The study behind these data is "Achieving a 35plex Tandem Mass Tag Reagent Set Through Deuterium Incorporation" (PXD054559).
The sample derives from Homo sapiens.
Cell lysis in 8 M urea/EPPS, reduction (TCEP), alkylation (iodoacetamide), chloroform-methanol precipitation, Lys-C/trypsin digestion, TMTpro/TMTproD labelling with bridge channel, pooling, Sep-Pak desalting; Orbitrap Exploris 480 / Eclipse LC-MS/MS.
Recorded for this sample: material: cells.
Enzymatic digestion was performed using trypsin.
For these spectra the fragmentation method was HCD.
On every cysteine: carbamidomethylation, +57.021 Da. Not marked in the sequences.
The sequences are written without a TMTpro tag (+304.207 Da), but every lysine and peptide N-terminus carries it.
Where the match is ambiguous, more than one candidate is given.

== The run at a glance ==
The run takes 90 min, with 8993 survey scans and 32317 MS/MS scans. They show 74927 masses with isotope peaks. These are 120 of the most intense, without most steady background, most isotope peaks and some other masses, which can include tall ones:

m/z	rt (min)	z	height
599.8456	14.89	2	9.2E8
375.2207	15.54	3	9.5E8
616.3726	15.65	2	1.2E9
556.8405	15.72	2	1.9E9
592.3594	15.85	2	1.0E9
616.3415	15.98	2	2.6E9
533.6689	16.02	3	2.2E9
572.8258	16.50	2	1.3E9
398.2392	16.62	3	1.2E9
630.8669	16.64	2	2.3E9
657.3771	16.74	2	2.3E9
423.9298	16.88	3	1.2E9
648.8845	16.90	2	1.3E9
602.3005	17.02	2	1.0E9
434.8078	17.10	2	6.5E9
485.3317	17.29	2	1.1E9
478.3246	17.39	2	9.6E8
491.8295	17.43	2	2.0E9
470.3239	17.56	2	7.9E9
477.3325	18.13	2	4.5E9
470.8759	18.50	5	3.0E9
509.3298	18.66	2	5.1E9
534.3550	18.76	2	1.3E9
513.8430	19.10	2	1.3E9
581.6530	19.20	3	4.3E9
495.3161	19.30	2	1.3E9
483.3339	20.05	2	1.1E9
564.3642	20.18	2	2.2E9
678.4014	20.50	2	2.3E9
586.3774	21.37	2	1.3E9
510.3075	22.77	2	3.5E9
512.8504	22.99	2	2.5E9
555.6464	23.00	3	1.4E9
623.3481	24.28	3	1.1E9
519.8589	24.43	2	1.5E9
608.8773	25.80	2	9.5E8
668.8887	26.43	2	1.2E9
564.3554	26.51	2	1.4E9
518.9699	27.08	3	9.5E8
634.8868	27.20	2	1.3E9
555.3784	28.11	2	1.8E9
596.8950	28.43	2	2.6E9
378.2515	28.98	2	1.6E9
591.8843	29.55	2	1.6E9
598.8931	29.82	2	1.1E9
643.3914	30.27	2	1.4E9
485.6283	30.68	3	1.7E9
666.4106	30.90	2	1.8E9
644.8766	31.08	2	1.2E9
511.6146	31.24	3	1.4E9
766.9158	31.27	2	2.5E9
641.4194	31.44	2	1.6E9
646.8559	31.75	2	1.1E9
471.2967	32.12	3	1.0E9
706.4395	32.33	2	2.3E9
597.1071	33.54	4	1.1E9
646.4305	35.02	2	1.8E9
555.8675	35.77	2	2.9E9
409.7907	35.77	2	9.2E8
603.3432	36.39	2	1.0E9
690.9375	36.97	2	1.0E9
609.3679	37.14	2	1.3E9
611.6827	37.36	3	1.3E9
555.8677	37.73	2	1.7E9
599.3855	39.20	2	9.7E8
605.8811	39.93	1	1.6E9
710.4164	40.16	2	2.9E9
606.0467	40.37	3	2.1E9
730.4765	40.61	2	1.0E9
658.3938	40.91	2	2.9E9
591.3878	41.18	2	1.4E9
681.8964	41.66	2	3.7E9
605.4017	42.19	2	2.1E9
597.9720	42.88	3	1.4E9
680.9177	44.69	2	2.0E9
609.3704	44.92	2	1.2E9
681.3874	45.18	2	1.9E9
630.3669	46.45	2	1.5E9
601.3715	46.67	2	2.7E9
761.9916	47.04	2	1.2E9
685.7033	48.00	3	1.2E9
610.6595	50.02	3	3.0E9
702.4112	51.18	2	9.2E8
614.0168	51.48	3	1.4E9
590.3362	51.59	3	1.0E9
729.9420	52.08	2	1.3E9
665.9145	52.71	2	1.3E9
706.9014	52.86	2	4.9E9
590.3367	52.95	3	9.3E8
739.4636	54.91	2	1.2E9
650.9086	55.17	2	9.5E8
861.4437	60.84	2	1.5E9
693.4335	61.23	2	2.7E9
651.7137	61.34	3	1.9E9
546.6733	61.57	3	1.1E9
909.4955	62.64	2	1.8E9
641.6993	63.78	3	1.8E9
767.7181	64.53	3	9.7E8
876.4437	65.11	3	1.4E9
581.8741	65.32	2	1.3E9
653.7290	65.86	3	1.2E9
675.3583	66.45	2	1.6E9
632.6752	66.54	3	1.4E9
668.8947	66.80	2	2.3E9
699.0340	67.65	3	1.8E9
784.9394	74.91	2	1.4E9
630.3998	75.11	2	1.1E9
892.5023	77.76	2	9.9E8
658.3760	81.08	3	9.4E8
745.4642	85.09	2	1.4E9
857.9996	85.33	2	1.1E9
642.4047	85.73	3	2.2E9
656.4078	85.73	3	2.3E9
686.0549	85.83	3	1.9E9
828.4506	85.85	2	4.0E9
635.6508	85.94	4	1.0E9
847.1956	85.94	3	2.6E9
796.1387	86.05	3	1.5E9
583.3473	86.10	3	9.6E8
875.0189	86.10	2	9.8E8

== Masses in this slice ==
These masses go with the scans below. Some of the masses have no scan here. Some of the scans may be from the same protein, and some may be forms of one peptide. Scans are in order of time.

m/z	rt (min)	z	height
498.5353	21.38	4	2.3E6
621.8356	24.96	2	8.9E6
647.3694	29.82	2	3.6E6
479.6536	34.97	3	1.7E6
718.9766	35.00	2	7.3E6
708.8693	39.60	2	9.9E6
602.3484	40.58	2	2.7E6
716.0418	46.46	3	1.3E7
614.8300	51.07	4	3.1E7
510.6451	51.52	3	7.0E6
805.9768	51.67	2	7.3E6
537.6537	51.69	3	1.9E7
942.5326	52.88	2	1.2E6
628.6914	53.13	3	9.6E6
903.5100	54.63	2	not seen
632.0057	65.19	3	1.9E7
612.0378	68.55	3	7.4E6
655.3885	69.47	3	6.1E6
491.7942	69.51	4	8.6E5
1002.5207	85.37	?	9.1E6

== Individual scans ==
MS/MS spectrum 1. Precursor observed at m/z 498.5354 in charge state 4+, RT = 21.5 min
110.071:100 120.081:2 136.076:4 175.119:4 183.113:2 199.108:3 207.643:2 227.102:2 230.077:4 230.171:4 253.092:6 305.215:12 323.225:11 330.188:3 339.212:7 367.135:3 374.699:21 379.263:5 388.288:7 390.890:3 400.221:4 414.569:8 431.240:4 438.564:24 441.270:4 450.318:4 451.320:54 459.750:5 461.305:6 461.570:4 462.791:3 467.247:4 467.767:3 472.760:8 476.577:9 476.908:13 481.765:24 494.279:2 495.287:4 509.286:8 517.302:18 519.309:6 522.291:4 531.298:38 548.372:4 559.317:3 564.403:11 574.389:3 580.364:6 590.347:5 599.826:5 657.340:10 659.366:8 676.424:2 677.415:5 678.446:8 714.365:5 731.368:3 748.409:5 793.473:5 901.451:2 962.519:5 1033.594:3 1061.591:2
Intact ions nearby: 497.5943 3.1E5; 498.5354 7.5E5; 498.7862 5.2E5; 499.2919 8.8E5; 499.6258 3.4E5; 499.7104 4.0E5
Possible identities:
- GRDDITVHDNIK - confident
Identified fragments:
H immonium 110.071
int(DN) 230.077
int(HD) 253.092
intact tag 305.215
int(HDN) 367.135
b4++ 374.699
b8+++ 400.221
b5++ 431.240
b9+++ 438.564
y1 451.320
b6-H2O++ 472.760
b10+++ 476.577
b10+++ 13C 476.908
b6++ 481.765
precursor-NH3++++ 494.279
b7-H2O++ 522.291
b7++ 531.298
y2 564.403
b8++ 599.826
b9++ 657.340
y3 678.446
b10++ 714.365
b4-NH3 731.368
y4 793.473
b6 962.519
a7 1033.594
b7 1061.591

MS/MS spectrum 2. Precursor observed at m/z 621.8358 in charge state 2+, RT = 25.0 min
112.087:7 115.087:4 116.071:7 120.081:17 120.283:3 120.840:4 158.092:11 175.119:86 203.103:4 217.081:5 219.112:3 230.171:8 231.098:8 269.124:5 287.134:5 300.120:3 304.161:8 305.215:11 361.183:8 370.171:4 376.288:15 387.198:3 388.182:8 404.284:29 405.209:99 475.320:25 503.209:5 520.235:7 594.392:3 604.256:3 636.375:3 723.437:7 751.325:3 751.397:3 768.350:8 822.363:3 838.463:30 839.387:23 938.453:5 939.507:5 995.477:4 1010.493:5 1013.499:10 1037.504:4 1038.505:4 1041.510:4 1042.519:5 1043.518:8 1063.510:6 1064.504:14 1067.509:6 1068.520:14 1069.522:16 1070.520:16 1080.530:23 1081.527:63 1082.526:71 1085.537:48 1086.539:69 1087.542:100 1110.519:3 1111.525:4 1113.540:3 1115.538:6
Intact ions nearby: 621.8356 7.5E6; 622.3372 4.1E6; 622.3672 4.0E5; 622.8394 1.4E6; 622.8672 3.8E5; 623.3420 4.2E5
Possible identities:
- VAFTDTER - confident
Identified fragments:
R-NH3 immonium 112.087
F immonium 120.081
y1-NH3 158.092
y1 175.119
int(TE-CO) 203.103
int(TD) 217.081
int(AF) 219.112
int(TE) 231.098
y2-NH3 287.134
y2 304.161
intact tag 305.215
a1 376.288
y3-H2O 387.198
y3-NH3 388.182
b1 404.284
y3 405.209
b2 475.320
y4-NH3 503.209
y4 520.235
a3 594.392
y5-NH3 604.256
b4 723.437
y6-NH3 751.325
y6 768.350
y7-NH3 822.363
b5 838.463
y7 839.387
b6 939.507

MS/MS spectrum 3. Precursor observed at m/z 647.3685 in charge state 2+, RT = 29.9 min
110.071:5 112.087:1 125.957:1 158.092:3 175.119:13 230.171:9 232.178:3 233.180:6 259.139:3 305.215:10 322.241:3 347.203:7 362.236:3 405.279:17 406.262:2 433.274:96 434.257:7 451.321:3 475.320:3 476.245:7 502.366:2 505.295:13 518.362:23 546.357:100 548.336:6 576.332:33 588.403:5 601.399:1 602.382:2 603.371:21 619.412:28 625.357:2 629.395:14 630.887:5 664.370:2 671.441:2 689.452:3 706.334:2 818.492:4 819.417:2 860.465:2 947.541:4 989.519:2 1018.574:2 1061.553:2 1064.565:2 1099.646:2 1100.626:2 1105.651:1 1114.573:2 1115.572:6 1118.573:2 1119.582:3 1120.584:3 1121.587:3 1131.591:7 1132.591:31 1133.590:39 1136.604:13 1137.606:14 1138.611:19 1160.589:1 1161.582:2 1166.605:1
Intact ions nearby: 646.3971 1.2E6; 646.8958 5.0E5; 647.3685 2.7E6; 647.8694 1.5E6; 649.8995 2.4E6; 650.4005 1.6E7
Possible identities:
- GLLTEEATR - fairly confident
Identified fragments:
R-NH3 immonium 112.087
y1-NH3 158.092
y1 175.119
y2-NH3 259.139
intact tag 305.215
y3 347.203
b1 362.236
b2 475.320
y4 476.245
b3 588.403
b4-H2O 671.441
b4 689.452
y6 706.334
b5 818.492
y7 819.417
b6 947.541
b7 1018.574

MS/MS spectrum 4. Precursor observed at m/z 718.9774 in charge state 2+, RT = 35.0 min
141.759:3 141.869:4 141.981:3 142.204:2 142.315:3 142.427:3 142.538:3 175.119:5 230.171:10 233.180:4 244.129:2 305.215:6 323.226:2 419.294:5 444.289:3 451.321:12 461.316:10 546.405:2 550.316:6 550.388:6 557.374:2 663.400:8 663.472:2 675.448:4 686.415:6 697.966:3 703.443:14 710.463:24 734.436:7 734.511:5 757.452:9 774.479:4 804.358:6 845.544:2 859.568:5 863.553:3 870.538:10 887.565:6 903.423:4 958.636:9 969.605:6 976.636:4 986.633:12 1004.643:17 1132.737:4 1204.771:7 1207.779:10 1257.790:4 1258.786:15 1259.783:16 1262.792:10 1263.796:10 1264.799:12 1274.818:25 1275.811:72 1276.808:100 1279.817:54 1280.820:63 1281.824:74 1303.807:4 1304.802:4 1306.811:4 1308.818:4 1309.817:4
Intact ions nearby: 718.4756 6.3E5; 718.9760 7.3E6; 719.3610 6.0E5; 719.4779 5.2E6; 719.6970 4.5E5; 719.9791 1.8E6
Possible identities:
- RIEAIVK - confident
Identified fragments:
intact tag 305.215
b5++ 444.289
y1 451.321
b1 461.316
a2 546.405
y2 550.388
b2-NH3 557.374
y3 663.472
a3 675.448
b3-NH3 686.415
b3 703.443
precursor-NH3++ 710.463
y4 734.511
b4-NH3 757.452
b4 774.479
y5-H2O 845.544
a5 859.568
y5 863.553
b5-NH3 870.538
b5 887.565
a6 958.636
b6-NH3 969.605
y6 976.636
b6 986.633

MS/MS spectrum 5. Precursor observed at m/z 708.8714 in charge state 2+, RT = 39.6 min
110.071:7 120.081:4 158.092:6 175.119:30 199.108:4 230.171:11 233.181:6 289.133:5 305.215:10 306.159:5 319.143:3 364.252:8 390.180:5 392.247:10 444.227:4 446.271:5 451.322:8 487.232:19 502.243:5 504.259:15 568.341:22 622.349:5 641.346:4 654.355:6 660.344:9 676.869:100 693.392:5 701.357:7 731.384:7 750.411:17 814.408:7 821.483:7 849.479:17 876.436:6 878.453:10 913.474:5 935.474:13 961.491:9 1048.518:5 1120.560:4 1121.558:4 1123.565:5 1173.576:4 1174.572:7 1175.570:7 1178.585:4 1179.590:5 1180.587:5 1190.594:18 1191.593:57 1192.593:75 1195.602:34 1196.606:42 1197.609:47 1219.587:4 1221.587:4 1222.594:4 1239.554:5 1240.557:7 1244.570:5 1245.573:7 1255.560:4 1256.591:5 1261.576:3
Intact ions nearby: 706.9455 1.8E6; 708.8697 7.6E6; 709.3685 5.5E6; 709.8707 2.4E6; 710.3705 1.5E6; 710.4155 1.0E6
Possible identities:
- SM[Oxidation]FAGVPTMR - confident
Identified fragments:
F immonium 120.081
y1-NH3 158.092
y1 175.119
y2-NH3 289.133
intact tag 305.215
y2 306.159
a1 364.252
y3-NH3 390.180
b1 392.247
y4-NH3 487.232
y4 504.259
b3-CH4SO 622.349
y6 660.344
precursor-CH4SO++ 676.869
b4-CH4SO 693.392
y7 731.384
b5-CH4SO 750.411
b5 814.408
b6-CH4SO 849.479
y8 878.453
b6 913.474
y9-CH4SO 961.491

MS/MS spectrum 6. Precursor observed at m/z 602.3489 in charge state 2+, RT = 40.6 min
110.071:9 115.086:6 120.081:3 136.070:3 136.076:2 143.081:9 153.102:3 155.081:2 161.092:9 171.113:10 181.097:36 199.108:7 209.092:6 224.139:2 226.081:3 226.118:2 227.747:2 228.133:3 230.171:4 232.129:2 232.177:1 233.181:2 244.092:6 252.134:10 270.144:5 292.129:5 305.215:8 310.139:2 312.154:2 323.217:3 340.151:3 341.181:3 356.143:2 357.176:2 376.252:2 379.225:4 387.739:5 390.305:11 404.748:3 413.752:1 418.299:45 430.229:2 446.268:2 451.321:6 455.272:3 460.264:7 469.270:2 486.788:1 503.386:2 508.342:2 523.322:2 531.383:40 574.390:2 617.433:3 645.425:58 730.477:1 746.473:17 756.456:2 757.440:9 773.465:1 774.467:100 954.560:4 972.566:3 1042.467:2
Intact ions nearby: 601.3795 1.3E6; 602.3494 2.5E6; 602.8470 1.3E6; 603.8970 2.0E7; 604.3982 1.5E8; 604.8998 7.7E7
Possible identities:
- IINEPTAAA - confident
Identified fragments:
y2-H2O 143.081
y2 161.092
int(PT-CO) 171.113
int(PT-H2O) 181.097
int(PT) 199.108
int(NE-H2O) 226.081
int(IN) 228.133
y3 232.129
int(NE) 244.092
int(PTA-H2O) 252.134
int(PTA) 270.144
intact tag 305.215
int(PTAA) 341.181
int(INE) 357.176
a1 390.305
b1 418.299
y5 430.229
a2 503.386
b2 531.383
a3 617.433
b3 645.425
a4 746.473
b4-H2O 756.456
b4-NH3 757.440
b4 774.467
b6-H2O 954.560
b6 972.566

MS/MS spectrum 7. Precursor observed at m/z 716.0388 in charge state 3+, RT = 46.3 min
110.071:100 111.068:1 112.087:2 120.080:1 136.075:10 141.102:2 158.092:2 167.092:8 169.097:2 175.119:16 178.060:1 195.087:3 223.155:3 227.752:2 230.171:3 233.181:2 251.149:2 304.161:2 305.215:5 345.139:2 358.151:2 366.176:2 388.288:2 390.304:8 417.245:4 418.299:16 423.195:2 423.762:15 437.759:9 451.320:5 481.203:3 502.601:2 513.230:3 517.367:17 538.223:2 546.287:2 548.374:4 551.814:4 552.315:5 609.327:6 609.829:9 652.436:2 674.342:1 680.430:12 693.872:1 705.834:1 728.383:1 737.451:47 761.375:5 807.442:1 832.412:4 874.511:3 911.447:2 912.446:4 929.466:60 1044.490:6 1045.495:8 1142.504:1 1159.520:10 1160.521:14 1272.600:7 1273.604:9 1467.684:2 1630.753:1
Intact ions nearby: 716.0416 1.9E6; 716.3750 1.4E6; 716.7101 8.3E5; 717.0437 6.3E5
Possible identities:
- IVYGHLDDPASQEIER - confident
Identified fragments:
H immonium 110.071
R-NH3 immonium 112.087
Y immonium 136.075
int(PA-CO) 141.102
y1-NH3 158.092
int(GH-CO) 167.092
int(PA) 169.097
y1 175.119
int(GH) 195.087
int(HL-CO) 223.155
int(HL) 251.149
y2 304.161
intact tag 305.215
int(SQE) 345.139
int(YGH) 358.151
int(HLD) 366.176
a1 390.304
y3 417.245
b1 418.299
int(GHLD) 423.195
b5++ 437.759
int(HLDD) 481.203
int(PASQE) 513.230
b2 517.367
y4 546.287
b7++ 551.814
b7++ 13C 552.315
b8++ 609.327
a3 652.436
y5 674.342
b3 680.430
b4 737.451
y6 761.375
y7 832.412
b5 874.511
y8-NH3 912.446
y8 929.466
y9 1044.490
y9 13C 1045.495
y10-NH3 1142.504
y10 1159.520
y10 13C 1160.521
y11 1272.600
y11 13C 1273.604

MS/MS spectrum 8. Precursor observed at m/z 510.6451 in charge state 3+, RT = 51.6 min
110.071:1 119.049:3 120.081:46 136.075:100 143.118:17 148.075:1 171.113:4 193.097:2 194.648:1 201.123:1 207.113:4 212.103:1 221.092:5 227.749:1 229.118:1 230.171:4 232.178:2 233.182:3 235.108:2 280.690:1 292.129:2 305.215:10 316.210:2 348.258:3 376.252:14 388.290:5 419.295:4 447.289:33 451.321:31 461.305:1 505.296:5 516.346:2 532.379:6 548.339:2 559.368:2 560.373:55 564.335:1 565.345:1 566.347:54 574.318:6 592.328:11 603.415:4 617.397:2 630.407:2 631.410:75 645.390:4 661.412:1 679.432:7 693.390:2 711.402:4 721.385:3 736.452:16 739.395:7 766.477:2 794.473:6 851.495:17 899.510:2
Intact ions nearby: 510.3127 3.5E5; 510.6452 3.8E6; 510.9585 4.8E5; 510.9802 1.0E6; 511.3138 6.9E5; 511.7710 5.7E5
Possible identities:
- AALAYGLDK - tentative
- AAIAYGLDK - tentative
Identified fragments for the first candidate:
Y immonium 136.075
int(GL-CO) 143.118
int(GL) 171.113
int(YG-CO) 193.097
int(LD-CO) 201.123
int(AY-CO) 207.113
int(YG) 221.092
int(LD) 229.118
int(AY) 235.108
int(AYG) 292.129
intact tag 305.215
a1 348.258
b1 376.252
a2 419.295
b2 447.289
y1 451.321
a3 532.379
y2-H2O 548.339
b3 560.373
y2 566.347
a4 603.415
b4 631.410
y3 679.432
y4 736.452
a5 766.477
b5 794.473
b6 851.495
y5 899.510

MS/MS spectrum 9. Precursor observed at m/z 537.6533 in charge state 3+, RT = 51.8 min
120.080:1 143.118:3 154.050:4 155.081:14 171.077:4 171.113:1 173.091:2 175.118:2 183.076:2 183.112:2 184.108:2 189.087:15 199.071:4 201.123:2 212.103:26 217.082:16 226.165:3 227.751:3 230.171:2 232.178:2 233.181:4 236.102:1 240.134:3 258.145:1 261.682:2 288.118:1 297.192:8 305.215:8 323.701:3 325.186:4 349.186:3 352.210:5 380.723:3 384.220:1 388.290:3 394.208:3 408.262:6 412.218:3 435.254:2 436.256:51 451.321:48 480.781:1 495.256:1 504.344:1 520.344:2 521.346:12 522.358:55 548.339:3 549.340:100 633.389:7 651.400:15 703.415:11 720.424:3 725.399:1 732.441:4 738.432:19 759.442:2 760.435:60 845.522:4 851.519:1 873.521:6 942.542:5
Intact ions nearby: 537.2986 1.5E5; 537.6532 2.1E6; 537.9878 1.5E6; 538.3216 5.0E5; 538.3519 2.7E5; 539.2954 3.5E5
Possible identities:
- MIPGGLSEAK - confident
Identified fragments:
int(GL-CO) 143.118
int(PG) 155.081
int(GL) 171.113
int(LS-H2O) 183.112
int(SE-CO) 189.087
int(SE-H2O) 199.071
int(LS) 201.123
int(PGG) 212.103
int(SE) 217.082
y1++ 226.165
int(GLS-H2O) 240.134
int(GLS) 258.145
y2++ 261.682
int(SEA) 288.118
intact tag 305.215
int(IPGG) 325.186
a1 408.262
int(PGGLS) 412.218
b1 436.256
y1 451.321
y2-H2O 504.344
a2 521.346
y2 522.358
b2 549.340
y3-H2O 633.389
y3 651.400
b4 703.415
y4-H2O 720.424
a5 732.441
y4 738.432
b5 760.435
a6 845.522
y5 851.519
b6 873.521
b7-H2O 942.542

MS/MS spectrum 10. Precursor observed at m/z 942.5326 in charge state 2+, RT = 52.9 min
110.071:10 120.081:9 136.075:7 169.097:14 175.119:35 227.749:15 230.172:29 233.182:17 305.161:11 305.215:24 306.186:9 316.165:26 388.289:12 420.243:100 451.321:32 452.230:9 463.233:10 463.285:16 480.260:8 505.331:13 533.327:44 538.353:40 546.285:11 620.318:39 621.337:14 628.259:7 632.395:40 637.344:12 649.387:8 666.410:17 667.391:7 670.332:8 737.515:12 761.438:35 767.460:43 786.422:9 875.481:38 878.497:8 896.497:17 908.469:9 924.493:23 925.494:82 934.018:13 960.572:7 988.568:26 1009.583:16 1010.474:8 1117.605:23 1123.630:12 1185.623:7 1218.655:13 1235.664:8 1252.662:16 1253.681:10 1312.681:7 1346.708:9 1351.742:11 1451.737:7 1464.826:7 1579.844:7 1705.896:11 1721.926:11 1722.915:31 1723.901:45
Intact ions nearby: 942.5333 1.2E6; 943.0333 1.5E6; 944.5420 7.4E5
Possible identities:
- DIVENLETQSK - confident
Identified fragments:
intact tag 305.215
b1 420.243
y1 451.321
a2 505.331
b2 533.327
y2 538.353
b3 632.395
y3-NH3 649.387
y3 666.410
b4 761.438
y4 767.460
b5 875.481
y5-H2O 878.497
y5 896.497
precursor-NH3++ 934.018
a6 960.572
b6 988.568
y6 1009.583
b7 1117.605
y7 1123.630
b8 1218.655
y8 1252.662
b9 1346.708
y9 1351.742
y10 1464.826

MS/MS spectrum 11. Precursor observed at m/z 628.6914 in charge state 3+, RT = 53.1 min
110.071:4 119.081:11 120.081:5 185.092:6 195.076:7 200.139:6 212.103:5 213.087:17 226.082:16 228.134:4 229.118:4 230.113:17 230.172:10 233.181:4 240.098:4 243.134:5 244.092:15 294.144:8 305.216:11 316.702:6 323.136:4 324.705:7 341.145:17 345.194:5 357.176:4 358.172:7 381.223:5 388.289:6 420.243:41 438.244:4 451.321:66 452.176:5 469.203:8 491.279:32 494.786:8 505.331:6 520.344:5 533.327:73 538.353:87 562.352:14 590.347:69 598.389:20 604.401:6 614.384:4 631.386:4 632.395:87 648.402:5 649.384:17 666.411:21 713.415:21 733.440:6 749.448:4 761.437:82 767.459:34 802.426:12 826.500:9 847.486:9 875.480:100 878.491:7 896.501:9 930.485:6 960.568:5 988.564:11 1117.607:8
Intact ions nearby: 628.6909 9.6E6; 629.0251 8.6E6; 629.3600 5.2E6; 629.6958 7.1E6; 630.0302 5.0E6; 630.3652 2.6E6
Same neutral mass as scan 10, at another charge and at about the same time. The peaks in common include scan 10's b5, b6, b7, y1, y2, y3, y4 and y5.
Possible identities:
- DIVENLETQSK - confident
Identified fragments:
int(NL-CO) 200.139
int(TQ-H2O) 212.103
int(EN-H2O) 226.082
int(NL) 228.134
int(VE) 229.118
int(TQ) 230.113
int(LE) 243.134
int(EN) 244.092
intact tag 305.216
y3-H2O++ 324.705
int(ENL) 357.176
b1 420.243
y1 451.321
a2 505.331
y2-H2O 520.344
b2 533.327
y2 538.353
a3 604.401
b3-H2O 614.384
b3 632.395
y3-H2O 648.402
y3-NH3 649.384
y3 666.411
a4 733.440
y4-H2O 749.448
b4 761.437
y4 767.459
a5 847.486
b5 875.480
y5-H2O 878.491
y5 896.501
a6 960.568
b6 988.564
b7 1117.607
Likely interfering peptide: DAVPDQQLDFK/3 at m/z 628.68, with b2 491.279, b3 590.347, y2 598.389, y3 713.415, b5 802.426, y4 826.500, b6 930.485

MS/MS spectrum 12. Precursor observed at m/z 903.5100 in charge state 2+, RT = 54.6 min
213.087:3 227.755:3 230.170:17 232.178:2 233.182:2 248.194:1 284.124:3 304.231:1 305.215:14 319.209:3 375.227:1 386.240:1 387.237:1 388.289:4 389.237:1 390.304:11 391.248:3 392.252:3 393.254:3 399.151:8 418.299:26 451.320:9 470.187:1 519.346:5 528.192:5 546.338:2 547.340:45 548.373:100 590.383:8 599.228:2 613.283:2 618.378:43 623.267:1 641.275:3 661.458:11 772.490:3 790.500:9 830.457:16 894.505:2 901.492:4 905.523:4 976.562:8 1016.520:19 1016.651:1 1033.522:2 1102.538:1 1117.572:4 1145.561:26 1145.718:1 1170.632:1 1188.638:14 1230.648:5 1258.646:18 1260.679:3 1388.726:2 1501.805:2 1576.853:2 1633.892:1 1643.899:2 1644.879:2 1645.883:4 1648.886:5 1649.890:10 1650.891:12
Possible identities:
- LEAPDADELPK - confident
Identified fragments:
int(PD) 213.087
int(APD) 284.124
intact tag 305.215
a1 390.304
int(PDAD) 399.151
b1 418.299
y1 451.320
a2 519.346
int(PDADE) 528.192
b2 547.340
y2 548.373
a3 590.383
b3 618.378
int(PDADEL) 641.275
y3 661.458
y4-H2O 772.490
y4 790.500
b5 830.457
precursor-H2O++ 894.505
b6 901.492
y5 905.523
y6 976.562
b7 1016.520
a8 1117.572
b8 1145.561
y8-H2O 1170.632
y8 1188.638
a9 1230.648
b9 1258.646
y10 1388.726

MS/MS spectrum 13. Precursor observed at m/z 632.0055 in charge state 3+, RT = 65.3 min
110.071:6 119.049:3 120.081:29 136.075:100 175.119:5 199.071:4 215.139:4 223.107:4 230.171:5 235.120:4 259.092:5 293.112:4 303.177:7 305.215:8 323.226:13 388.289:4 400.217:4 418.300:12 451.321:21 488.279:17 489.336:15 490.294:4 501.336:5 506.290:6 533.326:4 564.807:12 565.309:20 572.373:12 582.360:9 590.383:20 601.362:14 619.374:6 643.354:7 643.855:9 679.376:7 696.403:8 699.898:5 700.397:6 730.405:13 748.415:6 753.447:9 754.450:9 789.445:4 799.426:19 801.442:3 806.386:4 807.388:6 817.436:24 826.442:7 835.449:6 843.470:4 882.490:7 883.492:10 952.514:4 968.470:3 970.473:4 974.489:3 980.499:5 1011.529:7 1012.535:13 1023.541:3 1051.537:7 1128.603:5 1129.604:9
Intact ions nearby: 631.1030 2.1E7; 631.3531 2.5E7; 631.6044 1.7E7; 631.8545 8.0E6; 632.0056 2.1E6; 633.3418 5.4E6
Possible identities: unidentified

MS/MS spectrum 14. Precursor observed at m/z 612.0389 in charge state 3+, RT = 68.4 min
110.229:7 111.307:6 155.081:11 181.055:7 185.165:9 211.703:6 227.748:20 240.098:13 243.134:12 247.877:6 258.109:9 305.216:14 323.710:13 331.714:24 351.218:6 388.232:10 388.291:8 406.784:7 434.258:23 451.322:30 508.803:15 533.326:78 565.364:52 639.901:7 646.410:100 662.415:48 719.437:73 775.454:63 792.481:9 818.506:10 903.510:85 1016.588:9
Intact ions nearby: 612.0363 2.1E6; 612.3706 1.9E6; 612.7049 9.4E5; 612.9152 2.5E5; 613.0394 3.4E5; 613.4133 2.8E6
Possible identities:
- EVLEQLVGPNK - confident
Identified fragments:
int(GP) 155.081
int(EQ-H2O) 240.098
int(LE) 243.134
int(EQ) 258.109
intact tag 305.216
y3++ 331.714
b1 434.258
y1 451.322
b2 533.326
y2 565.364
b3 646.410
y3 662.415
y4 719.437
b4 775.454
y5 818.506
b5 903.510
b6 1016.588

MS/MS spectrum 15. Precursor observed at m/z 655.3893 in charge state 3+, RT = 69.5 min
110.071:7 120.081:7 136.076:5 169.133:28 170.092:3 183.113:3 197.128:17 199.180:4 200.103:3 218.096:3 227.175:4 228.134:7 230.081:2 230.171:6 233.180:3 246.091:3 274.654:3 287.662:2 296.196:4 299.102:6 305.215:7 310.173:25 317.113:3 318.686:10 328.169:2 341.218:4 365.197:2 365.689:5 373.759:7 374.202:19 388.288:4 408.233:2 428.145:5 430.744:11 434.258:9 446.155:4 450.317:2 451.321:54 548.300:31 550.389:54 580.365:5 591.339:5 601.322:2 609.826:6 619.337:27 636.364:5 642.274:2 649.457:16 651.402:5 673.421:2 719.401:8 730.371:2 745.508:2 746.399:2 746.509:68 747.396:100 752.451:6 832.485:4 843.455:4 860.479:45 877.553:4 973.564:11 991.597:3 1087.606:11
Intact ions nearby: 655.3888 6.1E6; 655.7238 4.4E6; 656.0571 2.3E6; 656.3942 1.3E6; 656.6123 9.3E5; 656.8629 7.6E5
Possible identities:
- ENAQLLNMPVVK - confident
Identified fragments:
int(PV-CO) 169.133
int(PV) 197.128
int(LL-CO) 199.180
int(AQ) 200.103
int(NM-CO) 218.096
int(LL) 227.175
int(LN) 228.134
int(NM) 246.091
int(PVV) 296.196
intact tag 305.215
int(MPV) 328.169
int(LLN) 341.218
y4++ 373.759
b1 434.258
y1 451.321
b2 548.300
y2 550.389
a3 591.339
b3-H2O 601.322
b3 619.337
y3 649.457
a4 719.401
b4-NH3 730.371
y4 746.509
b4 747.396
a5 832.485
b5-NH3 843.455
b5 860.479
y5 877.553
b6 973.564
y6 991.597
b7 1087.606

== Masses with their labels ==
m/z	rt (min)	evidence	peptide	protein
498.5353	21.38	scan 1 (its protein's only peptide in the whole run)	GRDDITVHDNIK	MANEAL (rests on one peptide)
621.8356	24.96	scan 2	VAFTDTER	HSPA8 (or a close relative)
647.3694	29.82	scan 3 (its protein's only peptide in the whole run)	GLLTEEATR	SLC11A2 (or a close relative) (rests on one peptide)
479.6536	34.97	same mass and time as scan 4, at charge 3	RIEAIVK	NDUFV2
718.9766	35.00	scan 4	RIEAIVK	NDUFV2
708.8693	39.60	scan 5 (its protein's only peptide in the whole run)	SM[Oxidation]FAGVPTMR	SURF4 (rests on one peptide)
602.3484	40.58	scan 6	IINEPTAAA	HSPA8 (or a close relative)
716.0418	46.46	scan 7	IVYGHLDDPASQEIER	ACO2
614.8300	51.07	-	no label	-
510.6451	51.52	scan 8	AALAYGLDK (I or L uncertain)	HSPA8 (or a close relative)
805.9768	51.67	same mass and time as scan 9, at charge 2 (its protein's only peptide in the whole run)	MIPGGLSEAK	CSTA (rests on one peptide)
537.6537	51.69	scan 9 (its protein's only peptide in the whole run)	MIPGGLSEAK	CSTA (rests on one peptide)
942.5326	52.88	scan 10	DIVENLETQSK	HAUS3
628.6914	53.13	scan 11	DIVENLETQSK	HAUS3
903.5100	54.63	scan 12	LEAPDADELPK	ACO2
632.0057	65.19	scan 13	no label	-
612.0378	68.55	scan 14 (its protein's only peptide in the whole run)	EVLEQLVGPNK	AMN1 (rests on one peptide)
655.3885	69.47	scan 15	ENAQLLNMPVVK	HAUS3
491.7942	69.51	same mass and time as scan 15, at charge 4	ENAQLLNMPVVK	HAUS3
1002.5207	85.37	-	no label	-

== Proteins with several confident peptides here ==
- Scans 2, 6 and 8: 3 peptides of Heat shock cognate 71 kDa protein (HSPA8, P11142). These scans cover residues 42-49 and 172-187 of its 646 residues. Each could also come from a close relative.
- Scans 7 and 12: 2 peptides of Aconitate hydratase, mitochondrial (ACO2, Q99798). These scans cover residues 69-84 and 524-534 of its 780 residues.
- Scans 10, 11 and 15: 2 peptides of HAUS augmin-like complex subunit 3 (HAUS3, Q68CZ6). These scans cover residues 342-353 and 585-595 of its 603 residues.